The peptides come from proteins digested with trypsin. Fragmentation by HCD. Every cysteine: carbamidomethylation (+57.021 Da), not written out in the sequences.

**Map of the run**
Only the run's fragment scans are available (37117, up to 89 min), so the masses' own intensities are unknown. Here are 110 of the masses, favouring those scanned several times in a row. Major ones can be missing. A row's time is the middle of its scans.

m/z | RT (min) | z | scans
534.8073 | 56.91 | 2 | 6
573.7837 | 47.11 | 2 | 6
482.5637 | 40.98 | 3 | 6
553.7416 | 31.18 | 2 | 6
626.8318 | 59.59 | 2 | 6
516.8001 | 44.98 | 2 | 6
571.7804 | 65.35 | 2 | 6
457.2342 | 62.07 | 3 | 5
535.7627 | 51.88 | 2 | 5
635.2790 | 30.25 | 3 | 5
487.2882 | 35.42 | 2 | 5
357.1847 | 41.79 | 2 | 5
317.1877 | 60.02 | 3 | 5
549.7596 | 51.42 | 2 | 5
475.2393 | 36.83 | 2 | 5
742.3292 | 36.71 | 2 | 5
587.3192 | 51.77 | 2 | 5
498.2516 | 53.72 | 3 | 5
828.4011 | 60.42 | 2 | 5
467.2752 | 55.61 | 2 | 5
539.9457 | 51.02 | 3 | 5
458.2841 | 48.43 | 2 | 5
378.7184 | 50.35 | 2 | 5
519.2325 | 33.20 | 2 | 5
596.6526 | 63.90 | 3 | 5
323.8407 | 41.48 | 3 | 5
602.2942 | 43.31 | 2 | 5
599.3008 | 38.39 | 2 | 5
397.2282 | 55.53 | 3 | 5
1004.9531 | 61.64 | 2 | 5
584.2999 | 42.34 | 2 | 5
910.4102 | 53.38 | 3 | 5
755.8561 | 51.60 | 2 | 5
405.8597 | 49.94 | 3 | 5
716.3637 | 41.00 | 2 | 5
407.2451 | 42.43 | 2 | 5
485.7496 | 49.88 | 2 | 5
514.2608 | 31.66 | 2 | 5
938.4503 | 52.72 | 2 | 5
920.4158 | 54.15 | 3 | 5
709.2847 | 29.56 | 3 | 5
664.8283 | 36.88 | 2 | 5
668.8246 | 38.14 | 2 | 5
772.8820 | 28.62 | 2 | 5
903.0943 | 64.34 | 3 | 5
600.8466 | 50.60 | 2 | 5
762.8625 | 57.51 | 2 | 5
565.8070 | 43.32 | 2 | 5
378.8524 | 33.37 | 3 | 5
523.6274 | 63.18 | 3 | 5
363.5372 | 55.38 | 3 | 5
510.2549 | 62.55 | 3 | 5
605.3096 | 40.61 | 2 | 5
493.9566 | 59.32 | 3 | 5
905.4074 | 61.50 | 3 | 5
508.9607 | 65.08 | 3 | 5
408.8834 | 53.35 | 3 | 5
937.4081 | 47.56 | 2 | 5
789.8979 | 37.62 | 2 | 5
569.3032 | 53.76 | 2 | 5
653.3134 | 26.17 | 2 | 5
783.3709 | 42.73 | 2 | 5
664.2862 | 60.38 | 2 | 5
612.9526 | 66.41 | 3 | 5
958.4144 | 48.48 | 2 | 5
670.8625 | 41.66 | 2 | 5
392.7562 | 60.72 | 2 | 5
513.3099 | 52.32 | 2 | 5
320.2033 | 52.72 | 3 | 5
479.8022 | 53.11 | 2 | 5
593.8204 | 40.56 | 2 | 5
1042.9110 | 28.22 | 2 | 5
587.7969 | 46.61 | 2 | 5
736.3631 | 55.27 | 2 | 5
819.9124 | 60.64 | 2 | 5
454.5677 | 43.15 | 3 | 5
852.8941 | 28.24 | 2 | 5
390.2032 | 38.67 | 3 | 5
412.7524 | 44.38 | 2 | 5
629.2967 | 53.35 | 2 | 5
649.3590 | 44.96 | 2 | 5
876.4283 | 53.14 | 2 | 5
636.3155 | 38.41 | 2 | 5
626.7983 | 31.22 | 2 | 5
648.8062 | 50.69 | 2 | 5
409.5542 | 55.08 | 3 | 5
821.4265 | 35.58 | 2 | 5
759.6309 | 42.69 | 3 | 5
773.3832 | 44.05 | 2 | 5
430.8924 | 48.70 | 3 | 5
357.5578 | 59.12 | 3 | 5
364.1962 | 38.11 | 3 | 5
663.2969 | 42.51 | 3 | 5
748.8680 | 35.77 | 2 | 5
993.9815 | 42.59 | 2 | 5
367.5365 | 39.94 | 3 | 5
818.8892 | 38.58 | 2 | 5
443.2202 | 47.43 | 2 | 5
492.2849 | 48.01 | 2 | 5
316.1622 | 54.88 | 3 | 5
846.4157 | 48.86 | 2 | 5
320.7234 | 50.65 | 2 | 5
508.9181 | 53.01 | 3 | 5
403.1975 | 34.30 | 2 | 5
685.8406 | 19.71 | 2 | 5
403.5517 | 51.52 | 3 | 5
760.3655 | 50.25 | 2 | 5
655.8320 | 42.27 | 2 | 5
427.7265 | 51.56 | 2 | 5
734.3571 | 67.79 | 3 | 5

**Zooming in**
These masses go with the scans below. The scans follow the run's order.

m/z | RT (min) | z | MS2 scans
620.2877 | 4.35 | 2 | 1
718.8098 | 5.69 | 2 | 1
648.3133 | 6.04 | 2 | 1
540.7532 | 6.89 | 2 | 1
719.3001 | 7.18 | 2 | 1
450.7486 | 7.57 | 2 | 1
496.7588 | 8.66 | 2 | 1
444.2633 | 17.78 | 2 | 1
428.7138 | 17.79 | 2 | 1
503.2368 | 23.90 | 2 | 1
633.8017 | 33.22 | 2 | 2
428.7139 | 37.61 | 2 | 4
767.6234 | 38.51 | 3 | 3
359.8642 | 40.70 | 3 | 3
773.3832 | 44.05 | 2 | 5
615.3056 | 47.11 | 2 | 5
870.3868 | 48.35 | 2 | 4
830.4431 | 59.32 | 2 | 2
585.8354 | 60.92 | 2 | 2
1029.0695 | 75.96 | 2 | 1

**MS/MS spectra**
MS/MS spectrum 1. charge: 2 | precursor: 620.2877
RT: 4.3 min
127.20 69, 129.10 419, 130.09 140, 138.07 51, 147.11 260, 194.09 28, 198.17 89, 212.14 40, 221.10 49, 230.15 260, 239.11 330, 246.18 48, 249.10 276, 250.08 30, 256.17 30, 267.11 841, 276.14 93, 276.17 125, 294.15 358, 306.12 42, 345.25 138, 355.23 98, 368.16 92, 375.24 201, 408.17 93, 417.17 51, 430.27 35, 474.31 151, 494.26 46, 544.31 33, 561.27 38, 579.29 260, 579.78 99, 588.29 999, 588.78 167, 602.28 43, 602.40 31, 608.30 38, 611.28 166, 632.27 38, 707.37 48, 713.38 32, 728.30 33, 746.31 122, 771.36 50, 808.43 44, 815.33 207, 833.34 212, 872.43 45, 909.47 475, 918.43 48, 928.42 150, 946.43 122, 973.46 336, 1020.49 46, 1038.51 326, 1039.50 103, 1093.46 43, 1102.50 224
Plausible peptides:
1. HETTYNSIM(ox)K [99%]
Identified fragments: 147.11 [y1], 294.15 [y2], 494.26 [y4], 608.30 [y5], 771.36 [y6], 872.43 [y7], 973.46 [y8], 1102.50 [y9], 267.11 [b2], 368.16 [b3], 632.27 [b5], 746.31 [b6], 833.34 [b7], 417.17 [b7++], 946.43 [b8], 1093.46 [b9], 129.10 [y1-H2O], 130.09 [y1-NH3], 230.15 [y2-CH4SO], 276.14 [y2-H2O], 430.27 [y4-CH4SO], 544.31 [y5-CH4SO], 707.37 [y6-CH4SO], 909.47 [y8-CH4SO], 1038.51 [y9-CH4SO], 249.10 [b2-H2O], 728.30 [b6-H2O], 815.33 [b7-H2O], 408.17 [b7-H2O++], 928.42 [b8-H2O], 239.11 [a2], 918.43 [a8], 588.29 [prec-CH4SO++], 611.28 [prec-H2O++]

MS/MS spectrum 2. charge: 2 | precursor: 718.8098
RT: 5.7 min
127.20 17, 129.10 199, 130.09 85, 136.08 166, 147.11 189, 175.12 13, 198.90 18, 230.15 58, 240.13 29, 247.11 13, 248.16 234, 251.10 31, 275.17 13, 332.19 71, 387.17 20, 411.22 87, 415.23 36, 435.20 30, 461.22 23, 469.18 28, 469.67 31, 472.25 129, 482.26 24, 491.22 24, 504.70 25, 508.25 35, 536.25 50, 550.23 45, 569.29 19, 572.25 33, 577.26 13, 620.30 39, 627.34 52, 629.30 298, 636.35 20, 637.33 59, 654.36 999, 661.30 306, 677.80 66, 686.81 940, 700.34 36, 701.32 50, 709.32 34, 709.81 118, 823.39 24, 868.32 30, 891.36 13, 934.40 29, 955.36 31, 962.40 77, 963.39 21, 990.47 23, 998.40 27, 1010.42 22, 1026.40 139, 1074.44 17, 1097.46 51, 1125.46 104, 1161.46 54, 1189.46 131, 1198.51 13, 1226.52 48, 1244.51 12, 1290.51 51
Plausible peptides:
1. DYRDNGM(ox)SAYTK [99%]
Identified fragments: 147.11 [y1], 248.16 [y2], 411.22 [y3], 482.26 [y4], 569.29 [y5], 661.30 [y11++], 435.20 [b3], 550.23 [b4], 868.32 [b7], 955.36 [b8], 1026.40 [b9], 1189.46 [b10], 1290.51 [b11], 129.10 [y1-H2O], 130.09 [y1-NH3], 230.15 [y2-H2O], 823.39 [y8-CH4SO], 629.30 [y11-CH4SO++], 891.36 [b8-CH4SO], 469.18 [b8-H2O++], 469.67 [b8-NH3++], 962.40 [b9-CH4SO], 504.70 [b9-H2O++], 1125.46 [b10-CH4SO], 251.10 [a2], 998.40 [a9], 1161.46 [a10], 686.81 [prec-CH4SO++], 709.81 [prec-H2O++], 136.08 [immonium Y]

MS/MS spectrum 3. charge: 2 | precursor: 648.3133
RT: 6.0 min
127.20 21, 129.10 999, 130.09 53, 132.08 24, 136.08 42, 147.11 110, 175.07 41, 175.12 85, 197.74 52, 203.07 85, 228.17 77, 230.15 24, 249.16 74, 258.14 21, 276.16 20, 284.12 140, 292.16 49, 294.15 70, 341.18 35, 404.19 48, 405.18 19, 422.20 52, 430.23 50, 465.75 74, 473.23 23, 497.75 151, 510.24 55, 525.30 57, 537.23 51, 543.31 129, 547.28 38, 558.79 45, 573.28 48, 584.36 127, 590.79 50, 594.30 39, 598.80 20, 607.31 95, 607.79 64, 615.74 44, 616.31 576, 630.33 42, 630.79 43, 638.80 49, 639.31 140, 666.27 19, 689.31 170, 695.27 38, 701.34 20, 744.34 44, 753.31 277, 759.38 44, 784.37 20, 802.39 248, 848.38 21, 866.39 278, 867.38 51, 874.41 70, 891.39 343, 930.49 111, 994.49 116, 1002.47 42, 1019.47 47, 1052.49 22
Plausible peptides:
1. DSVKISEDQM(ox)K [99%]
Identified fragments: 147.11 [y1], 294.15 [y2], 422.20 [y3], 537.23 [y4], 666.27 [y5], 753.31 [y6], 866.39 [y7], 994.49 [y8], 497.75 [y8++], 547.28 [y9++], 590.79 [y10++], 203.07 [b2], 430.23 [b4], 543.31 [b5], 759.38 [b7], 874.41 [b8], 1002.47 [b9], 129.10 [y1-H2O], 130.09 [y1-NH3], 230.15 [y2-CH4SO], 404.19 [y3-H2O], 405.18 [y3-NH3], 473.23 [y4-CH4SO], 689.31 [y6-CH4SO], 802.39 [y7-CH4SO], 848.38 [y7-H2O], 930.49 [y8-CH4SO], 465.75 [y8-CH4SO++], 558.79 [y10-CH4SO++], 284.12 [b3-H2O], 525.30 [b5-H2O], 175.07 [a2], 616.31 [prec-CH4SO++], 639.31 [prec-H2O++]

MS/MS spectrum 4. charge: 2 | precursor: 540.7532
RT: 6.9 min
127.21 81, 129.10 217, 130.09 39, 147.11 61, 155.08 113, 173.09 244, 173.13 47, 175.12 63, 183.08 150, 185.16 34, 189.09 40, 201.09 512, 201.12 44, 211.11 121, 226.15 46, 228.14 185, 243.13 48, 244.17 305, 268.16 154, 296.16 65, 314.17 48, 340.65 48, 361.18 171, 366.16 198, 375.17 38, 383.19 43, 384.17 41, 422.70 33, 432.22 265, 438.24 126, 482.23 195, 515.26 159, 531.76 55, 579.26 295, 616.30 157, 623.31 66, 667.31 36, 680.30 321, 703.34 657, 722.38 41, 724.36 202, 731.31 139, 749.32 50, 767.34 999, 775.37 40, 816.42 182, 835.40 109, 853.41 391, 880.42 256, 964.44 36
Plausible peptides:
1. EAISTM(ox)AGER [99%]
Identified fragments: 175.12 [y1], 361.18 [y3], 432.22 [y4], 579.26 [y5], 680.30 [y6], 340.65 [y6++], 767.34 [y7], 384.17 [y7++], 880.42 [y8], 201.09 [b2], 314.17 [b3], 515.26 [y5-CH4SO], 616.30 [y6-CH4SO], 703.34 [y7-CH4SO], 749.32 [y7-H2O], 375.17 [y7-H2O++], 816.42 [y8-CH4SO], 183.08 [b2-H2O], 296.16 [b3-H2O], 383.19 [b4-H2O], 173.09 [a2], 531.76 [prec-H2O++], 173.13 [IS-CO internal], 189.09 [ST internal], 201.12 [IS internal]

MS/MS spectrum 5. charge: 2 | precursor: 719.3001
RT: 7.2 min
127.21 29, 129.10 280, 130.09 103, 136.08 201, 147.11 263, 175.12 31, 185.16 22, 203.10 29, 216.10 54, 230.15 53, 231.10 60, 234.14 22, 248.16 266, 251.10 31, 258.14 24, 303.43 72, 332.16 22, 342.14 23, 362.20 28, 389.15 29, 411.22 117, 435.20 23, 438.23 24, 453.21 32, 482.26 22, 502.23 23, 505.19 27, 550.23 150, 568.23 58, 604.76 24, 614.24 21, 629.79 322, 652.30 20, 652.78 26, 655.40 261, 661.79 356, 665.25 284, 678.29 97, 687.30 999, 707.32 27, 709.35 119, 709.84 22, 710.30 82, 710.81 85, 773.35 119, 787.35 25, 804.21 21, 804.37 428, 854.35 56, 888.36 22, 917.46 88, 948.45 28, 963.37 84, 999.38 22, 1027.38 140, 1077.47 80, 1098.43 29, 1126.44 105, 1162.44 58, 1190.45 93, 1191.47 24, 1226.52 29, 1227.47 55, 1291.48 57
Relative to scan 2, this peptide measures about 0.98 Da heavier. Shared peaks include that scan's b3, b4, y1, y2, y3 and y4. Shifted by that mass, divided by the ion's charge: that scan's b9 to 1027.38, b10 to 1190.45, b11 to 1291.48, y11++ to 661.79.
Plausible peptides:
1. DYRDN(deam)GM(ox)SAYTK [99%]
Identified fragments: 147.11 [y1], 248.16 [y2], 411.22 [y3], 482.26 [y4], 773.35 [y7], 661.79 [y11++], 435.20 [b3], 550.23 [b4], 665.25 [b5], 1027.38 [b9], 1190.45 [b10], 1291.48 [b11], 129.10 [y1-H2O], 130.09 [y1-NH3], 230.15 [y2-H2O], 709.35 [y7-CH4SO], 629.79 [y11-CH4SO++], 652.78 [y11-H2O++], 505.19 [b9-H2O++], 1126.44 [b10-CH4SO], 251.10 [a2], 999.38 [a9], 1162.44 [a10], 687.30 [prec-CH4SO++], 710.30 [prec-H2O++], 136.08 [immonium Y], 710.81 [prec-H2O++ isotope]

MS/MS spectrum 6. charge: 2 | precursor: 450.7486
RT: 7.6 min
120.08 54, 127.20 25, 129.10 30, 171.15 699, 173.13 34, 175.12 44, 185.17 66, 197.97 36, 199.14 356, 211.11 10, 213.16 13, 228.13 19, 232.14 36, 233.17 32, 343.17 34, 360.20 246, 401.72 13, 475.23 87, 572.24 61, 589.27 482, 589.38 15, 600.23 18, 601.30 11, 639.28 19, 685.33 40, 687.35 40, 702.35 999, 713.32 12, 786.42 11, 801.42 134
Plausible peptides:
1. VVINDQGR [99%]
Identified fragments: 175.12 [y1], 232.14 [y2], 360.20 [y3], 475.23 [y4], 589.27 [y5], 702.35 [y6], 801.42 [y7], 199.14 [b2], 572.24 [y5-NH3], 685.33 [y6-NH3], 171.15 [a2], 185.17 [VI-CO internal], 213.16 [VI internal], 228.13 [IN internal]

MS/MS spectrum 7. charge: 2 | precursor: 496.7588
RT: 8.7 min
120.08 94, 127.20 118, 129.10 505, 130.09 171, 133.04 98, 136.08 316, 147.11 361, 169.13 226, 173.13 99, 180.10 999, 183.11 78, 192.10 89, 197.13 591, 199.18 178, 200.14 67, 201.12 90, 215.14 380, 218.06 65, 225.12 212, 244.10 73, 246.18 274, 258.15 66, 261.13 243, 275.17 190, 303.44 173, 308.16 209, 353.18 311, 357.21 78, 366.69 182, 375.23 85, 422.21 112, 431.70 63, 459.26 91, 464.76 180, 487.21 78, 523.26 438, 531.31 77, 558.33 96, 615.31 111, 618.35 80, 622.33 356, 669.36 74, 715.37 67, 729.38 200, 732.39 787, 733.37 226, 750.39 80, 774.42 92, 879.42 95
Plausible peptides:
1. LM(ox)NSGVEVK [99%]
Identified fragments: 147.11 [y1], 246.18 [y2], 375.23 [y3], 531.31 [y5], 618.35 [y6], 732.39 [y7], 879.42 [y8], 261.13 [b2], 129.10 [y1-H2O], 130.09 [y1-NH3], 357.21 [y3-H2O], 715.37 [y7-NH3], 431.70 [y8-NH3++], 197.13 [b2-CH4SO], 464.76 [prec-CH4SO++]

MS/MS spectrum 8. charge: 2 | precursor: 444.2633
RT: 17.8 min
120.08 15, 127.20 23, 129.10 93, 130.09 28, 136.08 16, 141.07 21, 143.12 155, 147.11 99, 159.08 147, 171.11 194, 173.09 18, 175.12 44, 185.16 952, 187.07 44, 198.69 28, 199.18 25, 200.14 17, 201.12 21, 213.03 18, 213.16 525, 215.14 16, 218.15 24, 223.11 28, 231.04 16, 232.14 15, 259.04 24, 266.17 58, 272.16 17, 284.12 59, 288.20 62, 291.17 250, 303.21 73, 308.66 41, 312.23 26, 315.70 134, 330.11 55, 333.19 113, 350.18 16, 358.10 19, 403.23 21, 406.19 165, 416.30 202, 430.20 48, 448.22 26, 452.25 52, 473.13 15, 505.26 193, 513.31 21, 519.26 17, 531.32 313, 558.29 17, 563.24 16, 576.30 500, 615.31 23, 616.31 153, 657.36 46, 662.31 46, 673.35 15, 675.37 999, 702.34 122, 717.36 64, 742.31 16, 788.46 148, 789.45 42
Plausible peptides:
1. VLVAVDGSK [99%]
Identified fragments: 147.11 [y1], 291.17 [y3], 406.19 [y4], 505.26 [y5], 576.30 [y6], 675.37 [y7], 788.46 [y8], 213.16 [b2], 312.23 [b3], 129.10 [y1-H2O], 130.09 [y1-NH3], 558.29 [y6-H2O], 657.36 [y7-H2O], 185.16 [a2], 143.12 [VA-CO internal], 171.11 [VA internal]

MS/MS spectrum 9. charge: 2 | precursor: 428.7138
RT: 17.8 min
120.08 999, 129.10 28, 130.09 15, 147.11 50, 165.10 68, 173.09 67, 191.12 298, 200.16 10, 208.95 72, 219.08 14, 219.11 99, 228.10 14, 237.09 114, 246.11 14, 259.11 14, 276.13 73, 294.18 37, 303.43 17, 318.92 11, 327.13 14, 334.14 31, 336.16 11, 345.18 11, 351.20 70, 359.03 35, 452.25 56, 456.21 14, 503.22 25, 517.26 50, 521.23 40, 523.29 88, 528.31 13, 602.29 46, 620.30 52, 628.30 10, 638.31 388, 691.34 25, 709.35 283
Plausible peptides:
1. FADATGFK [99%]
Identified fragments: 147.11 [y1], 294.18 [y2], 351.20 [y3], 452.25 [y4], 523.29 [y5], 638.31 [y6], 709.35 [y7], 219.11 [b2], 334.14 [b3], 129.10 [y1-H2O], 130.09 [y1-NH3], 620.30 [y6-H2O], 691.34 [y7-H2O], 191.12 [a2], 173.09 [AT internal], 120.08 [immonium F]

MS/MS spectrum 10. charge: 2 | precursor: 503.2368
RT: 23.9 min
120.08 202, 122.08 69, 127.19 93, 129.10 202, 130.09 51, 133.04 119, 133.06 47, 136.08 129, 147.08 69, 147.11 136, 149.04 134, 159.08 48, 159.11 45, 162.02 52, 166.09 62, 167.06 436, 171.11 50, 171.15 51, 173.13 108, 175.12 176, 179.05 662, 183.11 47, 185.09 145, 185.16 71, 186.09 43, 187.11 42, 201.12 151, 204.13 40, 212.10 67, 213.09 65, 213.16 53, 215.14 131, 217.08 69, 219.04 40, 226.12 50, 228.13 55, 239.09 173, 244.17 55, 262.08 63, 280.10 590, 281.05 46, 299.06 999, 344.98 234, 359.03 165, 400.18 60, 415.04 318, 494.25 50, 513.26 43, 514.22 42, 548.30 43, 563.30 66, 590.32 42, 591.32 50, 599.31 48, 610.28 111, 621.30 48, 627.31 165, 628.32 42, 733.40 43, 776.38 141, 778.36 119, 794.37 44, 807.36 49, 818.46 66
Plausible peptides:
1. NPSTNIVTC [99%]
Identified fragments: 179.05 [y1], 280.10 [y2], 794.37 [y7], 212.10 [b2], 400.18 [b4], 514.22 [b5], 627.31 [b6], 262.08 [y2-H2O], 610.28 [b6-NH3], 599.31 [a6], 133.04 [immonium C(cam)]

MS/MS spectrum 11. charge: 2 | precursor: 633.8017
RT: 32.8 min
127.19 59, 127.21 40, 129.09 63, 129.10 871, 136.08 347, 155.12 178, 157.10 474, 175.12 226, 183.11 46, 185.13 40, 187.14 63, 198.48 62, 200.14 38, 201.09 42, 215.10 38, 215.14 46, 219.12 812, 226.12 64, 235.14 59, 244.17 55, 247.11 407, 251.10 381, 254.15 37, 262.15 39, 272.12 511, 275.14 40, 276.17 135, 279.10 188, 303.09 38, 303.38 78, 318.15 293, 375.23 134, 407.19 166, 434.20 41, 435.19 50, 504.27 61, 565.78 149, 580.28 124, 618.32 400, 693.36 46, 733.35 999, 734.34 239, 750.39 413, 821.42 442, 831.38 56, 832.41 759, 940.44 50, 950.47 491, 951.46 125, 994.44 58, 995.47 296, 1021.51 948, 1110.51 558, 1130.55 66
Plausible peptides:
1. GVDYVDNEVTR [99%]
Identified fragments: 175.12 [y1], 276.17 [y2], 375.23 [y3], 504.27 [y4], 618.32 [y5], 733.35 [y6], 832.41 [y7], 995.47 [y8], 1110.51 [y9], 157.10 [b2], 272.12 [b3], 435.19 [b4], 129.10 [a2], 407.19 [a4], 215.10 [VD internal], 251.10 [DY-CO internal], 279.10 [DY internal], 136.08 [immonium Y]

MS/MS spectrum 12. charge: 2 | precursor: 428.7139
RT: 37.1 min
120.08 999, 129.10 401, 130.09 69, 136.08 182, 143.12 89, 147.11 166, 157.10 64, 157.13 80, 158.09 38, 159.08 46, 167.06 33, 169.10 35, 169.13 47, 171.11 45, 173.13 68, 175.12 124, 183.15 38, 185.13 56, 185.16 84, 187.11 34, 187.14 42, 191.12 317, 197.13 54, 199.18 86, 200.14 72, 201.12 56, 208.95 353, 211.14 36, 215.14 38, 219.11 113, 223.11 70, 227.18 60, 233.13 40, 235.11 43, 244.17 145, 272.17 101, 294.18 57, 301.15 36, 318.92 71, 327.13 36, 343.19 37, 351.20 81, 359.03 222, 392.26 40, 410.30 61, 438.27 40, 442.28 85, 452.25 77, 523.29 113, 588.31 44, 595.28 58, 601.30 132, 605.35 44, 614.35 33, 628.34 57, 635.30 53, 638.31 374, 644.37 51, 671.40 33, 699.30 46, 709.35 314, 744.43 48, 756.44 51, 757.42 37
Same precursor as scan 9, but 19 min later. The peaks in common include that scan's b2, y1, y2, y3, y4, y5, y6 and y7.
Plausible peptides:
1. FADATGFK [99%]
Identified fragments: 147.11 [y1], 294.18 [y2], 351.20 [y3], 452.25 [y4], 523.29 [y5], 638.31 [y6], 709.35 [y7], 219.11 [b2], 129.10 [y1-H2O], 130.09 [y1-NH3], 191.12 [a2], 159.08 [TG internal], 120.08 [immonium F]

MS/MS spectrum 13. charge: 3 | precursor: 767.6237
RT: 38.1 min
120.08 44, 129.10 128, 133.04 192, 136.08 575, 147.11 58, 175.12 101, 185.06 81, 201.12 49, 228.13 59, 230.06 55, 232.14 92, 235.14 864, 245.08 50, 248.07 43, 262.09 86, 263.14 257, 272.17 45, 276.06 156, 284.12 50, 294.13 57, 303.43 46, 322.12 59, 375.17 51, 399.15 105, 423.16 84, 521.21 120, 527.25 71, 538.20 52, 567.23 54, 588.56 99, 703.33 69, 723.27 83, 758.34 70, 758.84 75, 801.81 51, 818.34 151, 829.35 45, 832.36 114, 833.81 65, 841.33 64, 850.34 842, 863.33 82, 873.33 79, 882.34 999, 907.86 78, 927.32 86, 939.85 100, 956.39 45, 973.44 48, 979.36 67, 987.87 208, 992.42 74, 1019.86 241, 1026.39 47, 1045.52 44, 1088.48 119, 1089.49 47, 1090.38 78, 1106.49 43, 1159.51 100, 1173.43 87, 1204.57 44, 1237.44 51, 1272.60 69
Plausible peptides:
1. YVCDPGEDKMYGMPDCEGR plus a sodium ion in place of a proton (+21.982 Da), site not determined [40%]
Identified fragments: 175.12 [y1], 232.14 [y2], 521.21 [y4], 1237.44 [y10], 833.81 [y14++], 882.34 [y15++], 939.85 [y16++], 1019.86 [y17++], 263.14 [b2], 423.16 [b3], 538.20 [b4], 873.33 [y15-H2O++], 235.14 [a2], 245.08 [ED internal], 248.07 [CD-CO internal], 276.06 [CD internal], 284.12 [PGE internal], 375.17 [DKM internal], 399.15 [DPGE internal], 527.25 [PGEDK internal], 133.04 [immonium C(cam)], 136.08 [immonium Y]

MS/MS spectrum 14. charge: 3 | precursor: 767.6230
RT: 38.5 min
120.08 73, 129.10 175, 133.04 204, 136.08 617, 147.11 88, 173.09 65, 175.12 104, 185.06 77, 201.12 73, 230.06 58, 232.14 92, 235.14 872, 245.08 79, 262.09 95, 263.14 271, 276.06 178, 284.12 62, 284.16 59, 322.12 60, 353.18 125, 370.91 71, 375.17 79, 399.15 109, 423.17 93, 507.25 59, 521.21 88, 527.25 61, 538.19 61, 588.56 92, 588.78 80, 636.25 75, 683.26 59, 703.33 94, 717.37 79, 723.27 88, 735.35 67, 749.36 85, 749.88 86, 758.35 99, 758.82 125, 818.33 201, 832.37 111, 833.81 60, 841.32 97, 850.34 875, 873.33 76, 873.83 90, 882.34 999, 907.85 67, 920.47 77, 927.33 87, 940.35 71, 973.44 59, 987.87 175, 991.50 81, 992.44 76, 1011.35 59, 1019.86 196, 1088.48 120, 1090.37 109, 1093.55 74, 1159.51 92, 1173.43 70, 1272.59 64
Plausible peptides:
1. YVCDPGEDKMYGMPDCEGR + a sodium ion in place of a proton (+21.982 Da) (site open) [40%]
Identified fragments: 175.12 [y1], 232.14 [y2], 521.21 [y4], 683.26 [y11++], 833.81 [y14++], 882.34 [y15++], 1019.86 [y17++], 263.14 [b2], 423.17 [b3], 538.19 [b4], 873.33 [y15-H2O++], 873.83 [y15-NH3++], 1011.35 [y17-NH3++], 235.14 [a2], 245.08 [ED internal], 276.06 [CD internal], 284.12 [PGE internal], 375.17 [DKM internal], 399.15 [DPGE internal], 527.25 [PGEDK internal], 133.04 [immonium C(cam)], 136.08 [immonium Y]

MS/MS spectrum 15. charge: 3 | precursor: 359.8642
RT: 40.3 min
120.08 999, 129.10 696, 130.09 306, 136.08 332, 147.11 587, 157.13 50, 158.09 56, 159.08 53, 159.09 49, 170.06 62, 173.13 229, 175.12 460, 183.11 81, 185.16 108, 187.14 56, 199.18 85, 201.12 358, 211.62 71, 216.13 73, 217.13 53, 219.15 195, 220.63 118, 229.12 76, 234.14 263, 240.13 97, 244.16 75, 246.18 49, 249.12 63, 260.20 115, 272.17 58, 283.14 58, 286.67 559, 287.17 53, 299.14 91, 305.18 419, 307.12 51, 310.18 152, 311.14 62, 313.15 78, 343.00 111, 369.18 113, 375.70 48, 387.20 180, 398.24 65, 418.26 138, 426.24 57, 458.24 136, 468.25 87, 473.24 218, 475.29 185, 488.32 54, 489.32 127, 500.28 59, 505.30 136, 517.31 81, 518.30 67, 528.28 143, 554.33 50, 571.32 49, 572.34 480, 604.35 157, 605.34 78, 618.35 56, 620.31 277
Plausible peptides: no reliable match

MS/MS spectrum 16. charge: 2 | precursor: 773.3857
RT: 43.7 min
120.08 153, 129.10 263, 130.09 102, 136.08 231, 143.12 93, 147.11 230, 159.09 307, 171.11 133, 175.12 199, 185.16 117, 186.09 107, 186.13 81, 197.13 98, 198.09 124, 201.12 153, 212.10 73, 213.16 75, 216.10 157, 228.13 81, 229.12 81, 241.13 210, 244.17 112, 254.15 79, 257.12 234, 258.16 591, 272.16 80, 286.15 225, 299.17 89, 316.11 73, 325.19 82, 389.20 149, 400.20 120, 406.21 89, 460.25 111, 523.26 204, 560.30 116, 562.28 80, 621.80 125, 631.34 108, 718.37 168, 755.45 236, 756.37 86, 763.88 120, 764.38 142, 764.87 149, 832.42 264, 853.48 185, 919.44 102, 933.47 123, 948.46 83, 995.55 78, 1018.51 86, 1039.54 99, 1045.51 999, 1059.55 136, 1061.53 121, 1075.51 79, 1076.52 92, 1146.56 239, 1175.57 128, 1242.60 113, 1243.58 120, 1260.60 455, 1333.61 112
Plausible peptides:
1. WVNTPTESAGGLGEK [99%]
Identified fragments: 147.11 [y1], 560.30 [y6], 631.34 [y7], 718.37 [y8], 948.46 [y10], 1045.51 [y11], 523.26 [y11++], 1146.56 [y12], 1260.60 [y13], 286.15 [b2], 400.20 [b3], 129.10 [y1-H2O], 130.09 [y1-NH3], 1242.60 [y13-H2O], 1243.58 [y13-NH3], 621.80 [y13-H2O++], 258.16 [a2], 764.38 [prec-H2O++], 764.87 [prec-NH3++], 143.12 [GL-CO internal], 171.11 [GL internal], 186.09 [AGG internal], 198.09 [NT-H2O internal], 216.10 [NT internal], 228.13 [GGL internal], 299.17 [AGGL internal], 159.09 [immonium W]

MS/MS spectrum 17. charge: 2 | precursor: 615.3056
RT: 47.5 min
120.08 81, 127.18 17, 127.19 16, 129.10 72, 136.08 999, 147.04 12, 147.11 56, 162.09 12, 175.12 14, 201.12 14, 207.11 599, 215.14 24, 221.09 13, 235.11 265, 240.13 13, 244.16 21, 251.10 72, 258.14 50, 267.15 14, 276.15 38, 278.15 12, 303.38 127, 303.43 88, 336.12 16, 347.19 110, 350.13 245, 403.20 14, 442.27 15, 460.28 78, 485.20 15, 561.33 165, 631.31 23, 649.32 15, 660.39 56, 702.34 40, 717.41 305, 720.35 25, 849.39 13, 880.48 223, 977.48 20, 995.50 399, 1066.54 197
Plausible peptides:
1. YADYGVTLAEK [99%]
Identified fragments: 147.11 [y1], 276.15 [y2], 347.19 [y3], 460.28 [y4], 561.33 [y5], 660.39 [y6], 717.41 [y7], 880.48 [y8], 995.50 [y9], 1066.54 [y10], 235.11 [b2], 350.13 [b3], 129.10 [y1-H2O], 258.14 [y2-H2O], 442.27 [y4-H2O], 207.11 [a2], 201.12 [VT internal], 215.14 [TL internal], 221.09 [YG internal], 336.12 [DYG internal], 136.08 [immonium Y]

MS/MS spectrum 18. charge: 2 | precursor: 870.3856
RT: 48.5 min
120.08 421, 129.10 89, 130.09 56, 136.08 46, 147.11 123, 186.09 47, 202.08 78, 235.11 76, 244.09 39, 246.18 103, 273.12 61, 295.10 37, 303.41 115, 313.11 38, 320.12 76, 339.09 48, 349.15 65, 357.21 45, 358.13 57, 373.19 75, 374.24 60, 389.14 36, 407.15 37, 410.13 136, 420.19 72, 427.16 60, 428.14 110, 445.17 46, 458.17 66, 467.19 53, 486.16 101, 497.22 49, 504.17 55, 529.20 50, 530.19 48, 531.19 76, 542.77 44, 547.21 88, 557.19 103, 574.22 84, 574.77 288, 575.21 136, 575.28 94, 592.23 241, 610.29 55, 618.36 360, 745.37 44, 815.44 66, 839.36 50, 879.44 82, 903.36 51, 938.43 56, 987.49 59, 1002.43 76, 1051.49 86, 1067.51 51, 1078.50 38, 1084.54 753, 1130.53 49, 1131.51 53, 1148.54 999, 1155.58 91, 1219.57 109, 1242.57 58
Plausible peptides:
1. GDFSNAPGDNM(ox)PFQVK [99%]
Identified fragments: 147.11 [y1], 246.18 [y2], 374.24 [y3], 618.36 [y5], 879.44 [y7], 1051.49 [y9], 1148.54 [y10], 574.77 [y10++], 1219.57 [y11], 610.29 [y11++], 320.12 [b3], 407.15 [b4], 592.23 [b6], 129.10 [y1-H2O], 130.09 [y1-NH3], 357.21 [y3-NH3], 815.44 [y7-CH4SO], 987.49 [y9-CH4SO], 1084.54 [y10-CH4SO], 1130.53 [y10-H2O], 1131.51 [y10-NH3], 542.77 [y10-CH4SO++], 1155.58 [y11-CH4SO], 389.14 [b4-H2O], 504.17 [b5-NH3], 574.22 [b6-H2O], 575.21 [b6-NH3], 186.09 [NA internal], 202.08 [SN internal], 235.11 [FS internal], 273.12 [SNA internal], 349.15 [FSN internal], 373.19 [PFQ internal], 420.19 [FSNA internal], 531.19 [PGDNM(ox) internal], 120.08 [immonium F]

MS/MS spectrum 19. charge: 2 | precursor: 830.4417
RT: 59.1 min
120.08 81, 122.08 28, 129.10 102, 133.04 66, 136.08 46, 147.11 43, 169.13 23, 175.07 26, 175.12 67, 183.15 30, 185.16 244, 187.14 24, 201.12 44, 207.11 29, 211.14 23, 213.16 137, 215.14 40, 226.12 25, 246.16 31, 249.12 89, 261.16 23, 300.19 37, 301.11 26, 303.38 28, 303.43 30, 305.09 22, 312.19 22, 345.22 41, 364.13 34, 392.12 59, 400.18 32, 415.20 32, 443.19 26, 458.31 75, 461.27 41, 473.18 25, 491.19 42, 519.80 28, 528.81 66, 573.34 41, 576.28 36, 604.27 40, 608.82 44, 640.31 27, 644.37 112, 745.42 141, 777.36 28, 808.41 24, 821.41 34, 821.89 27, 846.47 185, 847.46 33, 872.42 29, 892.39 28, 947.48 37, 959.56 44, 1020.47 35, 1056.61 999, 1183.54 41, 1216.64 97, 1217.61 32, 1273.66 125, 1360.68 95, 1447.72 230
Plausible peptides:
1. VISSGCPLTTADIVAR [99%]
Identified fragments: 175.12 [y1], 246.16 [y2], 345.22 [y3], 458.31 [y4], 644.37 [y6], 745.42 [y7], 846.47 [y8], 959.56 [y9], 1056.61 [y10], 528.81 [y10++], 1216.64 [y11], 608.82 [y11++], 1273.66 [y12], 1360.68 [y13], 1447.72 [y14], 213.16 [b2], 300.19 [b3], 604.27 [b6], 519.80 [y10-H2O++], 185.16 [a2], 576.28 [a6], 175.07 [SS internal], 183.15 [PL-CO internal], 187.14 [LT-CO internal], 201.12 [IS internal], 211.14 [PL internal], 215.14 [LT internal], 305.09 [SGC internal], 312.19 [PLT internal], 392.12 [SSGC internal], 133.04 [immonium C(cam)]

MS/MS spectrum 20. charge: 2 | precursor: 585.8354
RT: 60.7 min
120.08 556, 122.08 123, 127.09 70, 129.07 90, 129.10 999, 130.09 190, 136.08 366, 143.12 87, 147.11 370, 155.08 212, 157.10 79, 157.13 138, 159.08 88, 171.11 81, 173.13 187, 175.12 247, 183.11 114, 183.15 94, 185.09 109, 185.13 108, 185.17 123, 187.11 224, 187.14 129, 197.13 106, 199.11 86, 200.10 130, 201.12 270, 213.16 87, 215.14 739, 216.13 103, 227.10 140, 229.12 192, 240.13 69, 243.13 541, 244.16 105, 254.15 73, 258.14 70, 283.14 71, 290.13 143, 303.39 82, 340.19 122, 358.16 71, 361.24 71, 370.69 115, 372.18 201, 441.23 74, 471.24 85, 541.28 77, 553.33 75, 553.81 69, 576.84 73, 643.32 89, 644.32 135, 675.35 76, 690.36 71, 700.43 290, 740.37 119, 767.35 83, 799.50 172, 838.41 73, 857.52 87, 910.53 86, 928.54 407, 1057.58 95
Plausible peptides:
1. LEEVIPELTK [99%]
Identified fragments: 147.11 [y1], 361.24 [y3], 700.43 [y6], 799.50 [y7], 928.54 [y8], 1057.58 [y9], 243.13 [b2], 372.18 [b3], 471.24 [b4], 129.10 [y1-H2O], 130.09 [y1-NH3], 910.53 [y8-H2O], 215.14 [a2], 340.19 [IPE internal], 358.16 [EEV internal], 441.23 [PELT internal]

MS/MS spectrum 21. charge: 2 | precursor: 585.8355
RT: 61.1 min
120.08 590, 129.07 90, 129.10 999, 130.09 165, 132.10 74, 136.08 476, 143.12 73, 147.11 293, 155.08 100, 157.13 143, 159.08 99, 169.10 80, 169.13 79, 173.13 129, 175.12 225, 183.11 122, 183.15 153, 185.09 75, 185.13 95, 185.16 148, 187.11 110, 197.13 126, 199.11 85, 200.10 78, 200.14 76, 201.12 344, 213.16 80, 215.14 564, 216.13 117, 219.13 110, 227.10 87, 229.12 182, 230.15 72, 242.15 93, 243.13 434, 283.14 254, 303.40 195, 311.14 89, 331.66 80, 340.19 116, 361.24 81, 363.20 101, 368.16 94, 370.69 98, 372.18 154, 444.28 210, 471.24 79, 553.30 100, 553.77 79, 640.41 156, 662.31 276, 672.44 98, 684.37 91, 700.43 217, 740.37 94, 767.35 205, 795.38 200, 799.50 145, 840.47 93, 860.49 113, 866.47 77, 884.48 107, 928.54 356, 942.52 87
The same precursor as scan 20 and at about the same time. Shared peaks include that scan's b2, b3, b4, y1, y3, y6, y7 and y8.
Plausible peptides:
1. LEEVIPELTK [98%]
Identified fragments: 147.11 [y1], 361.24 [y3], 700.43 [y6], 799.50 [y7], 928.54 [y8], 243.13 [b2], 372.18 [b3], 471.24 [b4], 129.10 [y1-H2O], 130.09 [y1-NH3], 230.15 [y2-H2O], 215.14 [a2], 340.19 [IPE internal]
Likely co-fragmented peptide: IGRIEDVTPIPSDSTR [z=3] - 175.12 [y1], 363.20 [y3], 662.31 [y6], 684.37 [b6], 884.48 [b8]

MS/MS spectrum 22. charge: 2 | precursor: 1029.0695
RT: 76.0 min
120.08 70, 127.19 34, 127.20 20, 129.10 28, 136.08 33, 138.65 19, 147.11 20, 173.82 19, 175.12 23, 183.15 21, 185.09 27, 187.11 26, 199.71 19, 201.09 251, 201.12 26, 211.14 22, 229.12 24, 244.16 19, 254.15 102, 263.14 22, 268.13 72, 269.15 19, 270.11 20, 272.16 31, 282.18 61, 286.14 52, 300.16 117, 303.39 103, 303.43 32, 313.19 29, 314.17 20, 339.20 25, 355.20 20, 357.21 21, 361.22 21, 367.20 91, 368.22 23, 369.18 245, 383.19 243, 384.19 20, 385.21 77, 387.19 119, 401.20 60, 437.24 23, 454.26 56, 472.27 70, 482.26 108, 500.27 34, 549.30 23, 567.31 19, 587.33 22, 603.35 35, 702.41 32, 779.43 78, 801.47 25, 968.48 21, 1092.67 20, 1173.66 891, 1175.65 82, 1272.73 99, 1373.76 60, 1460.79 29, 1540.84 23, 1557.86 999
Plausible peptides:
1. AEVSLPSTVPFQVVIESVR [99%]
Identified fragments: 175.12 [y1], 361.22 [y3], 603.35 [y5], 702.41 [y6], 801.47 [y7], 1173.66 [y10], 587.33 [y10++], 1272.73 [y11], 1373.76 [y12], 1460.79 [y13], 1557.86 [y14], 779.43 [y14++], 201.09 [b2], 300.16 [b3], 387.19 [b4], 500.27 [b5], 1540.84 [y14-NH3], 369.18 [b4-H2O], 482.26 [b5-H2O], 272.16 [a3], 472.27 [a5], 183.15 [LP-CO internal], 185.09 [PS internal], 187.11 [VS internal], 201.12 [SL internal], 211.14 [LP internal], 229.12 [EV internal], 268.13 [PST-H2O internal], 286.14 [PST internal], 385.21 [SLPS internal], 120.08 [immonium F]

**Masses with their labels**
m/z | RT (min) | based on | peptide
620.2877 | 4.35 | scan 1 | HETTYNSIM(ox)K
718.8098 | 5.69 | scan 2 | DYRDNGM(ox)SAYTK
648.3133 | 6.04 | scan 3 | DSVKISEDQM(ox)K
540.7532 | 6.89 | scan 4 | EAISTM(ox)AGER
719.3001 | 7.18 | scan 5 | DYRDN(deam)GM(ox)SAYTK
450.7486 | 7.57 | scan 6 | VVINDQGR
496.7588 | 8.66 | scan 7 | LM(ox)NSGVEVK
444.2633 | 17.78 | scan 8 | VLVAVDGSK
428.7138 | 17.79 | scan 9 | FADATGFK
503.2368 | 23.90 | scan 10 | NPSTNIVTC
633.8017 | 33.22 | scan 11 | GVDYVDNEVTR
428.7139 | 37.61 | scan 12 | FADATGFK
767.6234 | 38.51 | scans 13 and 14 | YVCDPGEDKMYGMPDCEGR plus a sodium ion in place of a proton (+21.982 Da), site not determined (only a guess)
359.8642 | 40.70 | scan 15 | unknown
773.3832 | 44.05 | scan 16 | WVNTPTESAGGLGEK
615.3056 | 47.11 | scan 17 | YADYGVTLAEK
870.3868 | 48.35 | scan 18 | GDFSNAPGDNM(ox)PFQVK
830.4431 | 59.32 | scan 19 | VISSGCPLTTADIVAR
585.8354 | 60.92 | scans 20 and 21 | LEEVIPELTK
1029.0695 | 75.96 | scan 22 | AEVSLPSTVPFQVVIESVR